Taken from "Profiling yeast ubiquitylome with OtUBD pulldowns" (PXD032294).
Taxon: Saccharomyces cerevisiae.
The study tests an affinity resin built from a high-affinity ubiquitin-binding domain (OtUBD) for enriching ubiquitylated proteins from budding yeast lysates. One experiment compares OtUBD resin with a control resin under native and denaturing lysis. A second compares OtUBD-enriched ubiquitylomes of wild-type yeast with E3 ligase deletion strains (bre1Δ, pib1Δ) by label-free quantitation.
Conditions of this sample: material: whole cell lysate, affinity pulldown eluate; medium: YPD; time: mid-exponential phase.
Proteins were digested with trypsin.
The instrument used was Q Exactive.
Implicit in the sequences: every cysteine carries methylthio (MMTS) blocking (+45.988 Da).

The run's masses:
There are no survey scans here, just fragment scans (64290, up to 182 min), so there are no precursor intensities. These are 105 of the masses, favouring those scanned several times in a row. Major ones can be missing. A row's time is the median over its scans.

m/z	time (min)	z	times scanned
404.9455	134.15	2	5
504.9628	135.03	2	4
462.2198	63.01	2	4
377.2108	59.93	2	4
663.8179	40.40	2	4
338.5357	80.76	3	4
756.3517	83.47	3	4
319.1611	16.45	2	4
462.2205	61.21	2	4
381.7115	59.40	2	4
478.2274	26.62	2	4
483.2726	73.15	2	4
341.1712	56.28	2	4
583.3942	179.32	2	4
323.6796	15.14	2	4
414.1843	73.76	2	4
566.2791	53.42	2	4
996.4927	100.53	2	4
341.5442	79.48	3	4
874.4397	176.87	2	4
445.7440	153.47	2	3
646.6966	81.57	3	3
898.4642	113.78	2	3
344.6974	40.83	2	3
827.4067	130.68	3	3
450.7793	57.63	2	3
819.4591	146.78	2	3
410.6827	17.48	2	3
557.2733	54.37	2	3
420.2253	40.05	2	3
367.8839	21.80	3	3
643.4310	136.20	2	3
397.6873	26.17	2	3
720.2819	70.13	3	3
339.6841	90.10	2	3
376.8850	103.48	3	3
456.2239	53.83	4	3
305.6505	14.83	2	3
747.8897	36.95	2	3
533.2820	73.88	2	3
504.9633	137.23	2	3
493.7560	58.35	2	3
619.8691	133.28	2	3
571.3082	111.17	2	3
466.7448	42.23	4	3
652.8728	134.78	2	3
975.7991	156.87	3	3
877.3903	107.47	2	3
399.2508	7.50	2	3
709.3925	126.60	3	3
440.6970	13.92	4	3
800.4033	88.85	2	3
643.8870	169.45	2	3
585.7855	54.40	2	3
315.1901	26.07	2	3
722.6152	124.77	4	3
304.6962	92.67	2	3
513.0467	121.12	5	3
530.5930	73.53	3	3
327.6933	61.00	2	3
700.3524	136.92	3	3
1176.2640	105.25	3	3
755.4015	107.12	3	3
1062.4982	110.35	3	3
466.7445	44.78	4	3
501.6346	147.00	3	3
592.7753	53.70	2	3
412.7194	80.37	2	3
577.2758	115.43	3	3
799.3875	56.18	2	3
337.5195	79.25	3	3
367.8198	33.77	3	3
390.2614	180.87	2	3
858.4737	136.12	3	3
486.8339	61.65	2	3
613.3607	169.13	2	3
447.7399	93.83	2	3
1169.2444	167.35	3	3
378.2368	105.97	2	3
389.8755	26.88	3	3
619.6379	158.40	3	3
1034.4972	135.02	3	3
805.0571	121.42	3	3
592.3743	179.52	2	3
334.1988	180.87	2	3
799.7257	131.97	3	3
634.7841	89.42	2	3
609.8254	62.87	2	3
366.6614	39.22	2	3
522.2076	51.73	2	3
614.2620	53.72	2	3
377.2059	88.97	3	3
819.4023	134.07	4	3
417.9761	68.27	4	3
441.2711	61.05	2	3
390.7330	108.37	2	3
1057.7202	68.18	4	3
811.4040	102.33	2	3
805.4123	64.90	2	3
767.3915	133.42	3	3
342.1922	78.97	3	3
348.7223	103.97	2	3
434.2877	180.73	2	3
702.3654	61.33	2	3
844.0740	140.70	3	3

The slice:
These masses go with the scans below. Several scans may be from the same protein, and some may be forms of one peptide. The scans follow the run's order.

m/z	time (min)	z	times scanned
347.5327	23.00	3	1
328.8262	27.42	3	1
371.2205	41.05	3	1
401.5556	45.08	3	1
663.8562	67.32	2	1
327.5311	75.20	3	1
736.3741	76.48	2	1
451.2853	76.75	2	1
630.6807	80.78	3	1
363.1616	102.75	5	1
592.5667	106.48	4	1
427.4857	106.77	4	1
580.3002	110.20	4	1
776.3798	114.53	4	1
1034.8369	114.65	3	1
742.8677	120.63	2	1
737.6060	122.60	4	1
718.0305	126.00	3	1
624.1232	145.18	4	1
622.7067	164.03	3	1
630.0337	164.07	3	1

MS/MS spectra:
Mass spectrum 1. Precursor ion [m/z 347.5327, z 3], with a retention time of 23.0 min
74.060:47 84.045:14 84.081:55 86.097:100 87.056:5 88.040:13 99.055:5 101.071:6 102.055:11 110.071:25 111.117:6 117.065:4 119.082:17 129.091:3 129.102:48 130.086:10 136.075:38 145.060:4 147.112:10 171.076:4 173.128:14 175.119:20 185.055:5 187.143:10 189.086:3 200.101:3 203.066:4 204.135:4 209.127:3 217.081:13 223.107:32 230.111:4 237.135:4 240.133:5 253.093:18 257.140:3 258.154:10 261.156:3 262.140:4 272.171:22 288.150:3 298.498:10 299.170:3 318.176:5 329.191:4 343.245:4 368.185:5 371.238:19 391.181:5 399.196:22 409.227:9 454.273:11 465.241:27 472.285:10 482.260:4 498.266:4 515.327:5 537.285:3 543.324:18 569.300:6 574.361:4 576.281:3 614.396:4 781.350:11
Interpreted peaks:
147.112,y1 +K
74.060,y1++
262.140,y2 +D
399.196,y3 +H
200.101,y3++
498.266,y4 +V
569.300,y5 +A
258.154,b2 +RT
371.238,b3 +L
472.285,b4 +T
543.324,b5 +A
129.102,y1-H2O
130.086,y1-NH3
454.273,b4-H2O
343.245,a3
515.327,a5
237.135,int(VH)
253.093,int(HD)
84.081,imm K-NH3
86.097,imm L/I
88.040,imm D
110.071,imm H
Best match: RTLTAVHDK 99%

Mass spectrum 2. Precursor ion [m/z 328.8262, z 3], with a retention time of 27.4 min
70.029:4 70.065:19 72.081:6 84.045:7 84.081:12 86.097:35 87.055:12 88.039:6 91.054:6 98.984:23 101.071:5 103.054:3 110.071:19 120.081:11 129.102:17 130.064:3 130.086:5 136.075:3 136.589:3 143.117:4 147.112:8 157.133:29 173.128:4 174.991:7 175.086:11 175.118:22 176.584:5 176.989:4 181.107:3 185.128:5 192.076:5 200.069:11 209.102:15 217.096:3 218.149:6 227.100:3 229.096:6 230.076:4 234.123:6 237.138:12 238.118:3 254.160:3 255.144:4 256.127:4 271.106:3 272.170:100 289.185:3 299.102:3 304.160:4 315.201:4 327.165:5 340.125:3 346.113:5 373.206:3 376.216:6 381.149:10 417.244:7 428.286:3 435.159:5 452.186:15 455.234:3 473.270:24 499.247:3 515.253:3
Interpreted peaks:
175.118,y1 +R
272.170,y2 +P
136.589,y2++
515.253,y4 +QD
254.160,y2-H2O
255.144,y2-NH3
227.100,b4-NH3++
87.055,a1
234.123,a2
381.149,int(HQD)
452.186,int(AHQD)
70.065,imm P
84.045,imm Q-NH3
88.039,imm D
101.071,imm Q
110.071,imm H
120.081,imm F
Best match: NFAHQDPR 85%

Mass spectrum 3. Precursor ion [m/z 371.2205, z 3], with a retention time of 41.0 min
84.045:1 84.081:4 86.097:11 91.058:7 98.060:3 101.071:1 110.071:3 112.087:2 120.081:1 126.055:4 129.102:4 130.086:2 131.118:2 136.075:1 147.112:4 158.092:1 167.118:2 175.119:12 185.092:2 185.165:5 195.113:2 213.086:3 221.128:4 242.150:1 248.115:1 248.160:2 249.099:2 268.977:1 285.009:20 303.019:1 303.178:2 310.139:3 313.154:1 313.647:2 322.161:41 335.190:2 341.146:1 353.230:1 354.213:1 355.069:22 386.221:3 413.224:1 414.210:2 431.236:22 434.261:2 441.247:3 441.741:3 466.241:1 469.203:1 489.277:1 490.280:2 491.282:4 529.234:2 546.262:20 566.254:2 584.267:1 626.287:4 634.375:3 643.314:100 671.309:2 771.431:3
Interpreted peaks:
147.112,y1 +K
248.160,y2 +T
335.190,y3 +S
434.261,y4 +V
634.375,y6 +SI
771.431,y7 +H
386.221,y7++
129.102,y1-H2O
130.086,y1-NH3
441.247,y8-H2O++
441.741,y8-NH3++
185.165,a2
84.045,imm Q-NH3
84.081,imm K-NH3
86.097,imm L/I
101.071,imm Q
110.071,imm H
Best match: VLQHSIVSTK 90%

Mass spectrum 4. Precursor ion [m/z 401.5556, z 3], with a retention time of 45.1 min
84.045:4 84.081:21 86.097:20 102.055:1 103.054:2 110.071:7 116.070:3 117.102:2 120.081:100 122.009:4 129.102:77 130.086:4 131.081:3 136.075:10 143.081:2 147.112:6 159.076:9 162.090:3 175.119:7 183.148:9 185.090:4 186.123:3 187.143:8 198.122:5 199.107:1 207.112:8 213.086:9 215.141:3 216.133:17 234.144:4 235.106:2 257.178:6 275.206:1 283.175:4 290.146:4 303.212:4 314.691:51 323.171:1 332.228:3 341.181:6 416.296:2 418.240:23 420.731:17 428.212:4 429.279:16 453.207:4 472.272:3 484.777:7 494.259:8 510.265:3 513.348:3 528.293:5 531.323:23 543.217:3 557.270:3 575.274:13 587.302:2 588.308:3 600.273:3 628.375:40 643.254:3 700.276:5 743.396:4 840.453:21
Interpreted peaks:
290.146,y2 +RD
418.240,y3 +K
531.323,y4 +L
628.375,y5 +P
314.691,y5++
743.396,y6 +D
840.453,y7 +P
420.731,y7++
484.777,y8++ +K
528.293,y9++ +S
235.106,b2 +FS
575.274,b5 +KPD
557.270,b5-H2O
207.112,a2
185.090,int(PD-CO)
198.122,int(SK-H2O)
213.086,int(PD)
216.133,int(SK)
341.181,int(KPD)
428.212,int(SKPD)
84.081,imm K-NH3
86.097,imm L/I
120.081,imm F
Best match: FSKPDPLKRD 99%

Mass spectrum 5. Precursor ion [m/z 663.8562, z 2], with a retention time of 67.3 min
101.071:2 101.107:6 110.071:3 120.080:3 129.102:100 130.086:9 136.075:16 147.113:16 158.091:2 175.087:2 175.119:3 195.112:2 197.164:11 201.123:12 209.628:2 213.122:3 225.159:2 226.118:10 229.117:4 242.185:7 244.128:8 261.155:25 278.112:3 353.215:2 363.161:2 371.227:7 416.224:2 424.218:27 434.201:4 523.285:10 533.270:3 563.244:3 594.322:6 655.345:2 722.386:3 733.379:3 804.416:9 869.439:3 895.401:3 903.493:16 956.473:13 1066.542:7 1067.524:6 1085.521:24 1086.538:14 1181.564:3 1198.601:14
Interpreted peaks:
147.113,y1 +K
261.155,y2 +N
424.218,y3 +Y
523.285,y4 +V
594.322,y5 +A
722.386,y6 +Q
869.439,y7 +F
956.473,y8 +S
1085.521,y9 +E
1198.601,y10 +L
242.185,b2 +KL
371.227,b3 +E
733.379,b6 +SFQ
804.416,b7 +A
903.493,b8 +V
1066.542,b9 +Y
129.102,y1-H2O
130.086,y1-NH3
244.128,y2-NH3
1067.524,y9-H2O
1181.564,y10-NH3
225.159,b2-NH3
353.215,b3-H2O
101.107,a1
655.345,parent-NH3++
278.112,int(YN)
434.201,int(SFQA)
101.071,imm Q
120.080,imm F
136.075,imm Y
Best match: KLESFQAVYNK 99%

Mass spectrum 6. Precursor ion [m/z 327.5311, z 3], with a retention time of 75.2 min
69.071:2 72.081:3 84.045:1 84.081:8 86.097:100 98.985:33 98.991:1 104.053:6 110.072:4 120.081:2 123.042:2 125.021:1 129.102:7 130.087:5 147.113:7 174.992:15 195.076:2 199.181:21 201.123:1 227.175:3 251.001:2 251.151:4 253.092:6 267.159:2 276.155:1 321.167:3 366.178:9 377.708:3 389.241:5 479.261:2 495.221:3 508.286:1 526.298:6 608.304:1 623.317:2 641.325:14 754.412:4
Interpreted peaks:
147.113,y1 +K
276.155,y2 +E
389.241,y3 +L
526.298,y4 +H
641.325,y5 +D
321.167,y5++
754.412,y6 +I
377.708,y6++
227.175,b2 +LL
129.102,y1-H2O
130.087,y1-NH3
508.286,y4-H2O
623.317,y5-H2O
199.181,a2
251.151,int(HL)
253.092,int(DH)
366.178,int(IDH)
479.261,int(LIDH)
495.221,int(DHLE)
84.045,imm E-H2O
84.081,imm K-NH3
86.097,imm L/I
110.072,imm H
Best match: LLIDHLEK 99%

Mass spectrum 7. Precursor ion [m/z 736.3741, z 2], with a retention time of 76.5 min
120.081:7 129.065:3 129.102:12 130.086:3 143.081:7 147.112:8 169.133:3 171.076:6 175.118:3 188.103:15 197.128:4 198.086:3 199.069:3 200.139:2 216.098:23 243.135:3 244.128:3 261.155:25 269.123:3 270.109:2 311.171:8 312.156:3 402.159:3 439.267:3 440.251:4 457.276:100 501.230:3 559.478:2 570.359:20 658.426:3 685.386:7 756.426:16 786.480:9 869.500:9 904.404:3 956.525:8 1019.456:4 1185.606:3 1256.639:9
Interpreted peaks:
147.112,y1 +K
261.155,y2 +N
457.276,y4 +PV
570.359,y5 +I
685.386,y6 +D
756.426,y7 +A
869.500,y8 +L
1185.606,y11 +DNS
1256.639,y12 +A
216.098,b2 +NT
402.159,b4 +AD
129.102,y1-H2O
130.086,y1-NH3
244.128,y2-NH3
439.267,y4-H2O
440.251,y4-NH3
198.086,b2-H2O
199.069,b2-NH3
269.123,b3-H2O
270.109,b3-NH3
188.103,a2
169.133,int(PV-CO)
197.128,int(PV)
311.171,int(PVN)
Best match: NTADNSLADIPVNK 99%

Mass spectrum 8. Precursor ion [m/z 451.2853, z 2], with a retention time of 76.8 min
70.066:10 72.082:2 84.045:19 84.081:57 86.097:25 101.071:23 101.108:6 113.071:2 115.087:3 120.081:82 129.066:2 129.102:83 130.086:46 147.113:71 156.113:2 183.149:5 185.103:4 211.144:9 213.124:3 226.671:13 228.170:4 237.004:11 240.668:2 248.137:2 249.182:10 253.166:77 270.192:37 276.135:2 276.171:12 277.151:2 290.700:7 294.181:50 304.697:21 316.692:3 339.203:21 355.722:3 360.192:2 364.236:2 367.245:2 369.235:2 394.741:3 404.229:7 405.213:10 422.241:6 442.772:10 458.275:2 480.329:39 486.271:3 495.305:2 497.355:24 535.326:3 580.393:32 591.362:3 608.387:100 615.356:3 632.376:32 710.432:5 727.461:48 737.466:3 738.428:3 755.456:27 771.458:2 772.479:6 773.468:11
Interpreted peaks:
147.113,y1 +K
294.181,y2 +F
422.241,y3 +Q
535.326,y4 +L
632.376,y5 +P
316.692,y5++
394.741,y6++ +R
270.192,b2 +LR
367.245,b3 +P
480.329,b4 +L
240.668,b4++
608.387,b5 +Q
304.697,b5++
755.456,b6 +F
129.102,y1-H2O
130.086,y1-NH3
276.171,y2-H2O
277.151,y2-NH3
404.229,y3-H2O
405.213,y3-NH3
615.356,y5-NH3
771.458,y6-NH3
253.166,b2-NH3
591.362,b5-NH3
738.428,b6-NH3
580.393,a5
727.461,a6
442.772,parent-NH3++
183.149,int(PL-CO)
211.144,int(PL)
248.137,int(QF-CO)
276.135,int(QF)
339.203,int(PLQ)
486.271,int(PLQF)
495.305,int(RPLQ)
70.066,imm P
84.045,imm Q-NH3
84.081,imm K-NH3
86.097,imm L/I
101.071,imm Q
101.108,imm K
120.081,imm F
Best match: LRPLQFK 99%

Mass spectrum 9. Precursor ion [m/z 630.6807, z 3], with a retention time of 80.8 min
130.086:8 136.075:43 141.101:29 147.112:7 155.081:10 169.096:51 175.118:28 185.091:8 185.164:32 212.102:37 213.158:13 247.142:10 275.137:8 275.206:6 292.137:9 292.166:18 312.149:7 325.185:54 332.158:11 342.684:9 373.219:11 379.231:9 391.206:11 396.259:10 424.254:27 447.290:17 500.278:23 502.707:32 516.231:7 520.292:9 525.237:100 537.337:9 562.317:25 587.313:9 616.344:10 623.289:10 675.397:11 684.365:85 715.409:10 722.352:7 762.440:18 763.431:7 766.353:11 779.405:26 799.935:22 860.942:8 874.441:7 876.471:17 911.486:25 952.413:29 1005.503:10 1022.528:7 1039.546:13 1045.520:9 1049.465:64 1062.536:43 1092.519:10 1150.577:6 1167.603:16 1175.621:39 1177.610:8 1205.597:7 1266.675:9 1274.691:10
Interpreted peaks:
147.112,y1 +K
275.206,y2 +K
447.290,y4 +AT
562.317,y5 +D
675.397,y6 +L
762.440,y7 +S
876.471,y8 +N
1062.536,y10 +GE
1175.621,y11 +L
1274.691,y12 +V
799.935,y15++ +PNL
292.166,b2 +YK
616.344,b5 +PNL
715.409,b6 +V
130.086,y1-NH3
1045.520,y10-NH3
275.137,b2-NH3
325.185,int(PNL)
424.254,int(PNLV)
537.337,int(PNLVL)
136.075,imm Y
Best match: YKPNLVLGENSLDATKK 99%

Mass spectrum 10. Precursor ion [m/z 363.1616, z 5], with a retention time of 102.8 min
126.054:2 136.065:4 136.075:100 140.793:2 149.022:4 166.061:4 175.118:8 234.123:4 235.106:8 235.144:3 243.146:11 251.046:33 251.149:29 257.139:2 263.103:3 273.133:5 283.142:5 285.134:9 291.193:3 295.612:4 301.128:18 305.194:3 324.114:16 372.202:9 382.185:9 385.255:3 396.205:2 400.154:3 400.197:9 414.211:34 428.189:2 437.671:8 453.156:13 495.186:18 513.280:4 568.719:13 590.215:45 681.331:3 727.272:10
Interpreted peaks:
175.118,y1 +R
324.114,y2 +C
453.156,y3 +E
590.215,y4 +H
295.612,y4++
727.272,y5 +H
437.671,y6++ +F
495.186,y7++ +D
568.719,y8++ +F
251.149,b2 +IH
414.211,b3 +Y
513.280,b4 +V
396.205,b3-H2O
235.106,int(FD-CO)
257.139,int(FH-CO)
263.103,int(FD)
273.133,int(HY-CO)
285.134,int(FH)
301.128,int(HY)
400.197,int(HYV)
136.075,imm Y
Best match: IHYVYFDFHHECR 99%

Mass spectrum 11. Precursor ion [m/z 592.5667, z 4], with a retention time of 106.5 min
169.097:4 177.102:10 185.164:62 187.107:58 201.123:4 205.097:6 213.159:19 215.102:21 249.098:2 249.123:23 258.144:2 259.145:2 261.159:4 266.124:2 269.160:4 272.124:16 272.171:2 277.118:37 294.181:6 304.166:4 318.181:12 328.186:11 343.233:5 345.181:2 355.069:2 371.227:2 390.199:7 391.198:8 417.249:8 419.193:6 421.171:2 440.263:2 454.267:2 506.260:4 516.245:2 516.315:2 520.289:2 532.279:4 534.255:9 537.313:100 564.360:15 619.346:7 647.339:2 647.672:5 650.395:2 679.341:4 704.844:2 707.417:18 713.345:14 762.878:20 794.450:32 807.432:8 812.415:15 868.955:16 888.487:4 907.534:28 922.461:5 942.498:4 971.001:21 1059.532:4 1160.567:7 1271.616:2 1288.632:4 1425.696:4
Interpreted peaks:
294.181,y2 +FK
679.341,y5 +EQQ
807.432,y6 +K
922.461,y7 +D
1160.567,y9 +TH
1288.632,y10 +Q
1425.696,y11 +H
713.345,y11++
762.878,y12++ +V
812.415,y13++ +V
868.955,y14++ +L
942.498,y15++ +F
971.001,y16++ +G
647.672,y16+++
213.159,b2 +LV
328.186,b3 +D
185.164,a2
272.124,int(DVG)
304.166,int(VGF)
318.181,int(GFL)
417.249,int(VGFL)
419.193,int(DVGF)
Best match: LVDVGFLVVHQTHDKEQQFK 99%

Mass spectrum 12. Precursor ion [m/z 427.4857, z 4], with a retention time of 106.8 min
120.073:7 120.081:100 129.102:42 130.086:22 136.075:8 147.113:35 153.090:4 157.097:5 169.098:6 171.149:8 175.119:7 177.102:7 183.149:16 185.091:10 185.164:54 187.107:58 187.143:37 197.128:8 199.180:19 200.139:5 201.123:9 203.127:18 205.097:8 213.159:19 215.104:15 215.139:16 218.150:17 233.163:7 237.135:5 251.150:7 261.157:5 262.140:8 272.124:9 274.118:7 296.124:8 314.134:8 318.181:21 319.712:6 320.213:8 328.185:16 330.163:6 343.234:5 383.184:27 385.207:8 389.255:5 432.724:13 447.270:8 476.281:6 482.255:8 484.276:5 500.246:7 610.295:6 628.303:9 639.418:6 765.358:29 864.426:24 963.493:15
Against scan 11, the neutral mass is about 660.32 Da lighter. Shared peaks include that scan's b2 and b3. Shifted by that mass: scan 11's y6 to 147.113 (y1 here), y7 to 262.140 (y2 here), y9 to 500.246 (y4 here), y10 to 628.303 (y5 here), y11 to 765.358 (y6 here).
Interpreted peaks:
147.113,y1 +K
262.140,y2 +D
500.246,y4 +TH
628.303,y5 +Q
765.358,y6 +H
383.184,y6++
864.426,y7 +V
432.724,y7++
963.493,y8 +V
482.255,y8++
213.159,b2 +LV
328.185,b3 +D
484.276,b5 +VG
129.102,y1-H2O
130.086,y1-NH3
610.295,y5-H2O
185.164,a2
157.097,int(VG)
177.102,int(GF-CO)
187.107,int(VD-CO)
205.097,int(GF)
215.104,int(VD)
233.163,int(FL-CO)
237.135,int(VH)
261.157,int(FL)
272.124,int(DVG)
318.181,int(GFL)
120.081,imm F
Best match: LVDVGFLVVHQTHDK 99%

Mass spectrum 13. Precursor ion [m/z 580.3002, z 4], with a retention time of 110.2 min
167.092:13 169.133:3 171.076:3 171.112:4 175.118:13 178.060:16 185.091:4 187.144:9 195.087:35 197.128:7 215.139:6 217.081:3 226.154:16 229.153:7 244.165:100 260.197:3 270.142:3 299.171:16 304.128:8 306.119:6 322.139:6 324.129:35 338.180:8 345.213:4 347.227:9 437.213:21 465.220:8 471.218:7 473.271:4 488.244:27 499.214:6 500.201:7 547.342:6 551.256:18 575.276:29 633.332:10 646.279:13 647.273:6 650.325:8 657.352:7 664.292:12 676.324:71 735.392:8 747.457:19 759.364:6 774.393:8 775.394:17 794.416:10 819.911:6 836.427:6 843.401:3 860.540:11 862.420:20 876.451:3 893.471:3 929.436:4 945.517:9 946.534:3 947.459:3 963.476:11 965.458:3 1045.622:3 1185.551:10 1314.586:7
Interpreted peaks:
244.165,y2 +PK
657.352,y6
794.416,y7 +H
195.087,b2 +GH
324.129,b3 +E
437.213,b4 +L
633.332,b6 +PV
226.154,y2-H2O
876.451,y8-NH3
306.119,b3-H2O
167.092,a2
299.171,int(ALN)
Best match: GHELPVKEGYESVVHALNDPK 90%

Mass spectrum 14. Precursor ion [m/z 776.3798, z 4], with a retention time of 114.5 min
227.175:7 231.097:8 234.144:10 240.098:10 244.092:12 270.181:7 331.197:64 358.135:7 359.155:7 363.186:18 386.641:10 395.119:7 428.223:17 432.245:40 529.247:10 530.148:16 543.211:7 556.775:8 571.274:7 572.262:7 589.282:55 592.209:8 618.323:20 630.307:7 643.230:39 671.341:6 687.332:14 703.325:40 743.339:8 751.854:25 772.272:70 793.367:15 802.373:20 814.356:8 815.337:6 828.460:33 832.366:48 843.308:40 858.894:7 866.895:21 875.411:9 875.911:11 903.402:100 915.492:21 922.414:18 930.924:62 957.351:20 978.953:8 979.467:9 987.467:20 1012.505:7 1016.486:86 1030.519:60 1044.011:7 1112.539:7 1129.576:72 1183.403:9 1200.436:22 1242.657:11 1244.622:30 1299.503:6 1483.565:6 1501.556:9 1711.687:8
Interpreted peaks:
363.186,y3 +SEK
589.282,y5 +PE
703.325,y6 +N
832.366,y7 +E
903.402,y8 +A
1016.486,y9 +L
1129.576,y10 +L
1242.657,y11 +I
428.223,b4
671.341,b6 +KD
1112.539,b11
556.775,b11++
630.307,b12++ +F
687.332,b13++ +N
751.854,b14++ +E
802.373,b15++ +T
866.895,b16++ +E
930.924,b17++ +Q
987.467,b18++ +I
1044.011,b19++ +L
571.274,y5-H2O
814.356,y7-H2O
815.337,y7-NH3
743.339,b14-NH3++
793.367,b15-H2O++
922.414,b17-NH3++
978.953,b18-NH3++
227.175,int(IL)
231.097,int(ET)
244.092,int(NE)
359.155,int(DKD)
Best match: RGVDKDGNVGNFNETEQILLAENPESEK 99%

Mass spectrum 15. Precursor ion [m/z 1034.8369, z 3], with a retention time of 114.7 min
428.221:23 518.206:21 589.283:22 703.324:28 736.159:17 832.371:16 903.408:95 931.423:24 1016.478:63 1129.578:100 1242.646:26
The same neutral mass as scan 14, at another charge and at about the same time. The peaks in common include scan 14's b4, y5, y6, y7, y8, y9, y10 and y11.
Interpreted peaks:
589.283,y5
703.324,y6 +N
832.371,y7 +E
903.408,y8 +A
1016.478,y9 +L
1129.578,y10 +L
1242.646,y11 +I
428.221,b4
Best match: RGVDKDGNVGNFNETEQILLAENPESEK 90%

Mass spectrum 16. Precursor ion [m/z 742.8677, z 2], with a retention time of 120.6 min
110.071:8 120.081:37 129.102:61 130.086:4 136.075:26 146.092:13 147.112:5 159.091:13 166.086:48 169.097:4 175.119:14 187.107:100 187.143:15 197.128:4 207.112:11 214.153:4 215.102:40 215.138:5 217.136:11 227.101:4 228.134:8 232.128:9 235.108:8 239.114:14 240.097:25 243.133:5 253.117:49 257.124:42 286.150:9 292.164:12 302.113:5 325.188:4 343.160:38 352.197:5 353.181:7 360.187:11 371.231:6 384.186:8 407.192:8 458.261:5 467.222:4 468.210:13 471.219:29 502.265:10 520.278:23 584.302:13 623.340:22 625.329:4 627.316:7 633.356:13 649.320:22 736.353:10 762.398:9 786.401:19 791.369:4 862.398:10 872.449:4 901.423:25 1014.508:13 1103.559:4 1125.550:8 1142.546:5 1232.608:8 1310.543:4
Interpreted peaks:
166.086,y1 +F
253.117,y2 +S
623.340,y5 +KLE
786.401,y6 +Y
901.423,y7 +D
1014.508,y8 +I
215.102,b2 +DV
343.160,b3 +Q
471.219,b4 +Q
584.302,b5 +I
862.398,b7 +DY
1232.608,b10 +KLE
235.108,y2-H2O
1125.550,y9-NH3
187.107,a2
215.138,int(LE-CO)
228.134,int(VQ)
243.133,int(LE)
257.124,int(QQ)
292.164,int(YK)
371.231,int(KLE)
407.192,int(DYK)
458.261,int(KLES)
520.278,int(IDYK)
120.081,imm F
136.075,imm Y
Best match: DVQQIDYKLESF 99%

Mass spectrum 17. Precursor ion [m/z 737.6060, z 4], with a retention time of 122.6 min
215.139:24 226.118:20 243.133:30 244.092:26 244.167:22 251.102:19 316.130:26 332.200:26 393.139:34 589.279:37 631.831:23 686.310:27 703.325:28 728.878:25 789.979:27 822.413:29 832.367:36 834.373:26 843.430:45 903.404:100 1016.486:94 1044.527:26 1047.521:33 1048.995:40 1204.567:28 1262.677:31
Interpreted peaks:
589.279,y5
703.325,y6 +N
832.367,y7 +E
903.404,y8 +A
1016.486,y9 +L
686.310,b7
Best match: GVDKDGNVGNFNETEQILLAENPESEK as its M+1 isotope 60%

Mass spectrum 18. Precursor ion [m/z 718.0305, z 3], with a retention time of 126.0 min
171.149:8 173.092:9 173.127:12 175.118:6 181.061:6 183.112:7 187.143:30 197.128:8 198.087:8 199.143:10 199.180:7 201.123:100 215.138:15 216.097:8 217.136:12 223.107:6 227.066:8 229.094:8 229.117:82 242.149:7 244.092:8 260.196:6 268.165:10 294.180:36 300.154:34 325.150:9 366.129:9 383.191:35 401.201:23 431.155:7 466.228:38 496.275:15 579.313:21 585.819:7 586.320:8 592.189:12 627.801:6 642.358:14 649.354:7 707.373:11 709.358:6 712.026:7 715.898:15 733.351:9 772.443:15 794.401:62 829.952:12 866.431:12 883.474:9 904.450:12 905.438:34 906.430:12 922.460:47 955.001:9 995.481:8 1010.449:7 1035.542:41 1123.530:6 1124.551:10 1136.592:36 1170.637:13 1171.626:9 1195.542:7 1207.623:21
Interpreted peaks:
260.196,y2 +IK
1170.637,y11
585.819,y11++
642.358,y12++ +L
715.898,y13++ +F
772.443,y14++ +L
829.952,y15++ +D
955.001,y17++ +SY
244.092,b2 +QD
201.123,y4-NH3++
227.066,b2-NH3
592.189,b5-NH3
216.097,a2
712.026,parent-H2O+++
366.129,int(DSY)
586.320,y11++ isotope
Best match: QDSYDLFLGGFRPHTASIK 90%
Likely co-fragmented peptide: DLATLQSQIGDFK (2+, m/z 718.37): b2 229.117, y2 294.180, b3 300.154, b4 401.201, y4 466.228, y5 579.313, y6 707.373, y7 794.401, y8 922.460, y9 1035.542, y10 1136.592, y11 1207.623

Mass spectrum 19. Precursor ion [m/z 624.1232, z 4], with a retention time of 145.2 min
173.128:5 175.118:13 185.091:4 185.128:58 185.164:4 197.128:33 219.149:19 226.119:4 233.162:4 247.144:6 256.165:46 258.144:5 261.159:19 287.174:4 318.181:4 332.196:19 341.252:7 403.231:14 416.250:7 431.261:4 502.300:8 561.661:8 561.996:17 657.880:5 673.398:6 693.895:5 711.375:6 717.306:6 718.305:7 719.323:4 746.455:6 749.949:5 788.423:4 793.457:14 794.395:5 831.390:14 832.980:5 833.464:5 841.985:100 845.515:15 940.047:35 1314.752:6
Interpreted peaks:
175.118,y1 +R
746.455,y6
845.515,y7 +V
1314.752,y11
657.880,y11++
749.949,y13++ +LA
793.457,y14++ +S
841.985,y15++ +P
561.661,y15+++
940.047,y17++ +PV
185.128,b2 +AL
256.165,b3 +A
832.980,y15-H2O++
833.464,y15-NH3++
185.091,int(PS)
197.128,int(VP)
219.149,int(FV-CO)
233.162,int(IF-CO)
247.144,int(FV)
261.159,int(IF)
332.196,int(AIF)
431.261,int(AIFV)
Best match: ALAIFVPVPSLAGFHKVQTKLTR 90%

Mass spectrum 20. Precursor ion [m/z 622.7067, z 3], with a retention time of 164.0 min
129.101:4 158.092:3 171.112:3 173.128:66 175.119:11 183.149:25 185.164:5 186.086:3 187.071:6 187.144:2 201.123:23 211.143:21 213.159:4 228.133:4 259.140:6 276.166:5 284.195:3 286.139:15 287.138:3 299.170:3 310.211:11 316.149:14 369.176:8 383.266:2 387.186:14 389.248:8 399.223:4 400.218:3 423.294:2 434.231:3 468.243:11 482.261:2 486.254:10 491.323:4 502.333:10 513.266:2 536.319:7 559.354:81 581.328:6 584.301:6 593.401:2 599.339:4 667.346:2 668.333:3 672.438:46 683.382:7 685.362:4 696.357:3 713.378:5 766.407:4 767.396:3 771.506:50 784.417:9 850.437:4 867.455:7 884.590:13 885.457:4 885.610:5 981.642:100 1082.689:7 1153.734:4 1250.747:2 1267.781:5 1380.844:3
Interpreted peaks:
175.119,y1 +R
276.166,y2 +T
389.248,y3 +I
502.333,y4 +L
559.354,y5 +G
672.438,y6 +L
771.506,y7 +V
884.590,y8 +I
981.642,y9 +P
491.323,y9++
1082.689,y10 +T
1153.734,y11 +A
1380.844,y13 +LN
201.123,b2 +TV
316.149,b3 +D
387.186,b4 +A
486.254,b5 +V
599.339,b6 +L
713.378,b7 +N
784.417,b8 +A
885.457,b9 +T
158.092,y1-NH3
259.140,y2-NH3
1250.747,y12-NH3
369.176,b4-H2O
468.243,b5-H2O
581.328,b6-H2O
696.357,b7-NH3
766.407,b8-H2O
767.396,b8-NH3
867.455,b9-H2O
173.128,a2
171.112,int(AV)
183.149,int(PI-CO)
185.164,int(VL-CO)
186.086,int(NA)
187.071,int(DA)
211.143,int(PI)
213.159,int(VL)
228.133,int(LN)
284.195,int(AVL)
286.139,int(VDA)
299.170,int(LNA)
310.211,int(PIV)
383.266,int(IVLG)
399.223,int(DAVL)
400.218,int(LNAT)
423.294,int(PIVL)
593.401,int(PIVLGL)
Best match: TVDAVLNATPIVLGLITR 99%

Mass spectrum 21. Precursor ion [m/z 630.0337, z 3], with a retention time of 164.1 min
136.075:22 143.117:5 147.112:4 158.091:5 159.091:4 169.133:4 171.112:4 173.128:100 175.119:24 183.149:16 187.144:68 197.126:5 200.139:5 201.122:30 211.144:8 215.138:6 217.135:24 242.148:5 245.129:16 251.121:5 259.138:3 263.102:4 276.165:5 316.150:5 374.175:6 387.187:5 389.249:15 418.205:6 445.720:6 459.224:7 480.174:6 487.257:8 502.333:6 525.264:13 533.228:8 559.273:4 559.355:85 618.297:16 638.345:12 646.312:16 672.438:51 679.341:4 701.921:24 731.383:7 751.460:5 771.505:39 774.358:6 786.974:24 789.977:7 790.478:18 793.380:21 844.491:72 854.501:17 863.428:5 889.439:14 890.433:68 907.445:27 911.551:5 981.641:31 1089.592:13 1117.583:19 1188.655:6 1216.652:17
Interpreted peaks: no ion series assigned
Best match: no peptide assigned

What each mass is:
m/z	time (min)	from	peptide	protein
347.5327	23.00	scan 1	RTLTAVHDK	RPS7A (or a close relative)
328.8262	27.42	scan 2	NFAHQDPR	SAC1
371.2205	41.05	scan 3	VLQHSIVSTK	SAC1
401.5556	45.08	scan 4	FSKPDPLKRD	SAC1
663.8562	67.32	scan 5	KLESFQAVYNK	RPS7A (or a close relative)
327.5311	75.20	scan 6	LLIDHLEK	SAC1
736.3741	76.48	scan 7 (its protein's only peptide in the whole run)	NTADNSLADIPVNK	KIN4 (rests on one peptide)
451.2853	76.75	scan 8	LRPLQFK	RPS7A
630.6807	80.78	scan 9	YKPNLVLGENSLDATKK	SAC1
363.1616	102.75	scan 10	IHYVYFDFHHECR	SAC1
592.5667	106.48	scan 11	LVDVGFLVVHQTHDKEQQFK	SAC1
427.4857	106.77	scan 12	LVDVGFLVVHQTHDK	SAC1
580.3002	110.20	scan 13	GHELPVKEGYESVVHALNDPK	SAC1
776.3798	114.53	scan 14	RGVDKDGNVGNFNETEQILLAENPESEK	SAC1
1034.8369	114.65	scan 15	RGVDKDGNVGNFNETEQILLAENPESEK	SAC1
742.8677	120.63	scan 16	DVQQIDYKLESF	RPS7A (or a close relative)
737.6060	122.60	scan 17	GVDKDGNVGNFNETEQILLAENPESEK as its M+1 isotope (uncertain)	SAC1, if the peptide is right
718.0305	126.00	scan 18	QDSYDLFLGGFRPHTASIK	SAC1
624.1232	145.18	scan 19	ALAIFVPVPSLAGFHKVQTKLTR	RPS7A
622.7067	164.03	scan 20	TVDAVLNATPIVLGLITR	SAC1
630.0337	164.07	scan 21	not assigned	-

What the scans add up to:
- Scans 1, 5, 8, 16 and 19: 5 peptides of Small ribosomal subunit protein eS7A (RPS7A, P26786). These scans cover residues 38-44, 57-79, 116-124 and 158-175 of its 190 residues. 3 of the peptides could also come from a close relative.
- Scans 2, 3, 4, 6, 9, 10, 11, 12, 13, 14, 15, 18 and 20: 12 peptides of Phosphatidylinositol-3-phosphatase SAC1 (SAC1, P32368). These scans cover residues 90-99, 167-174, 189-206, 219-246, 271-287, 309-342, 351-358, 495-513, 585-604 and 614-623 of its 623 residues. Scan 17 may belong here too.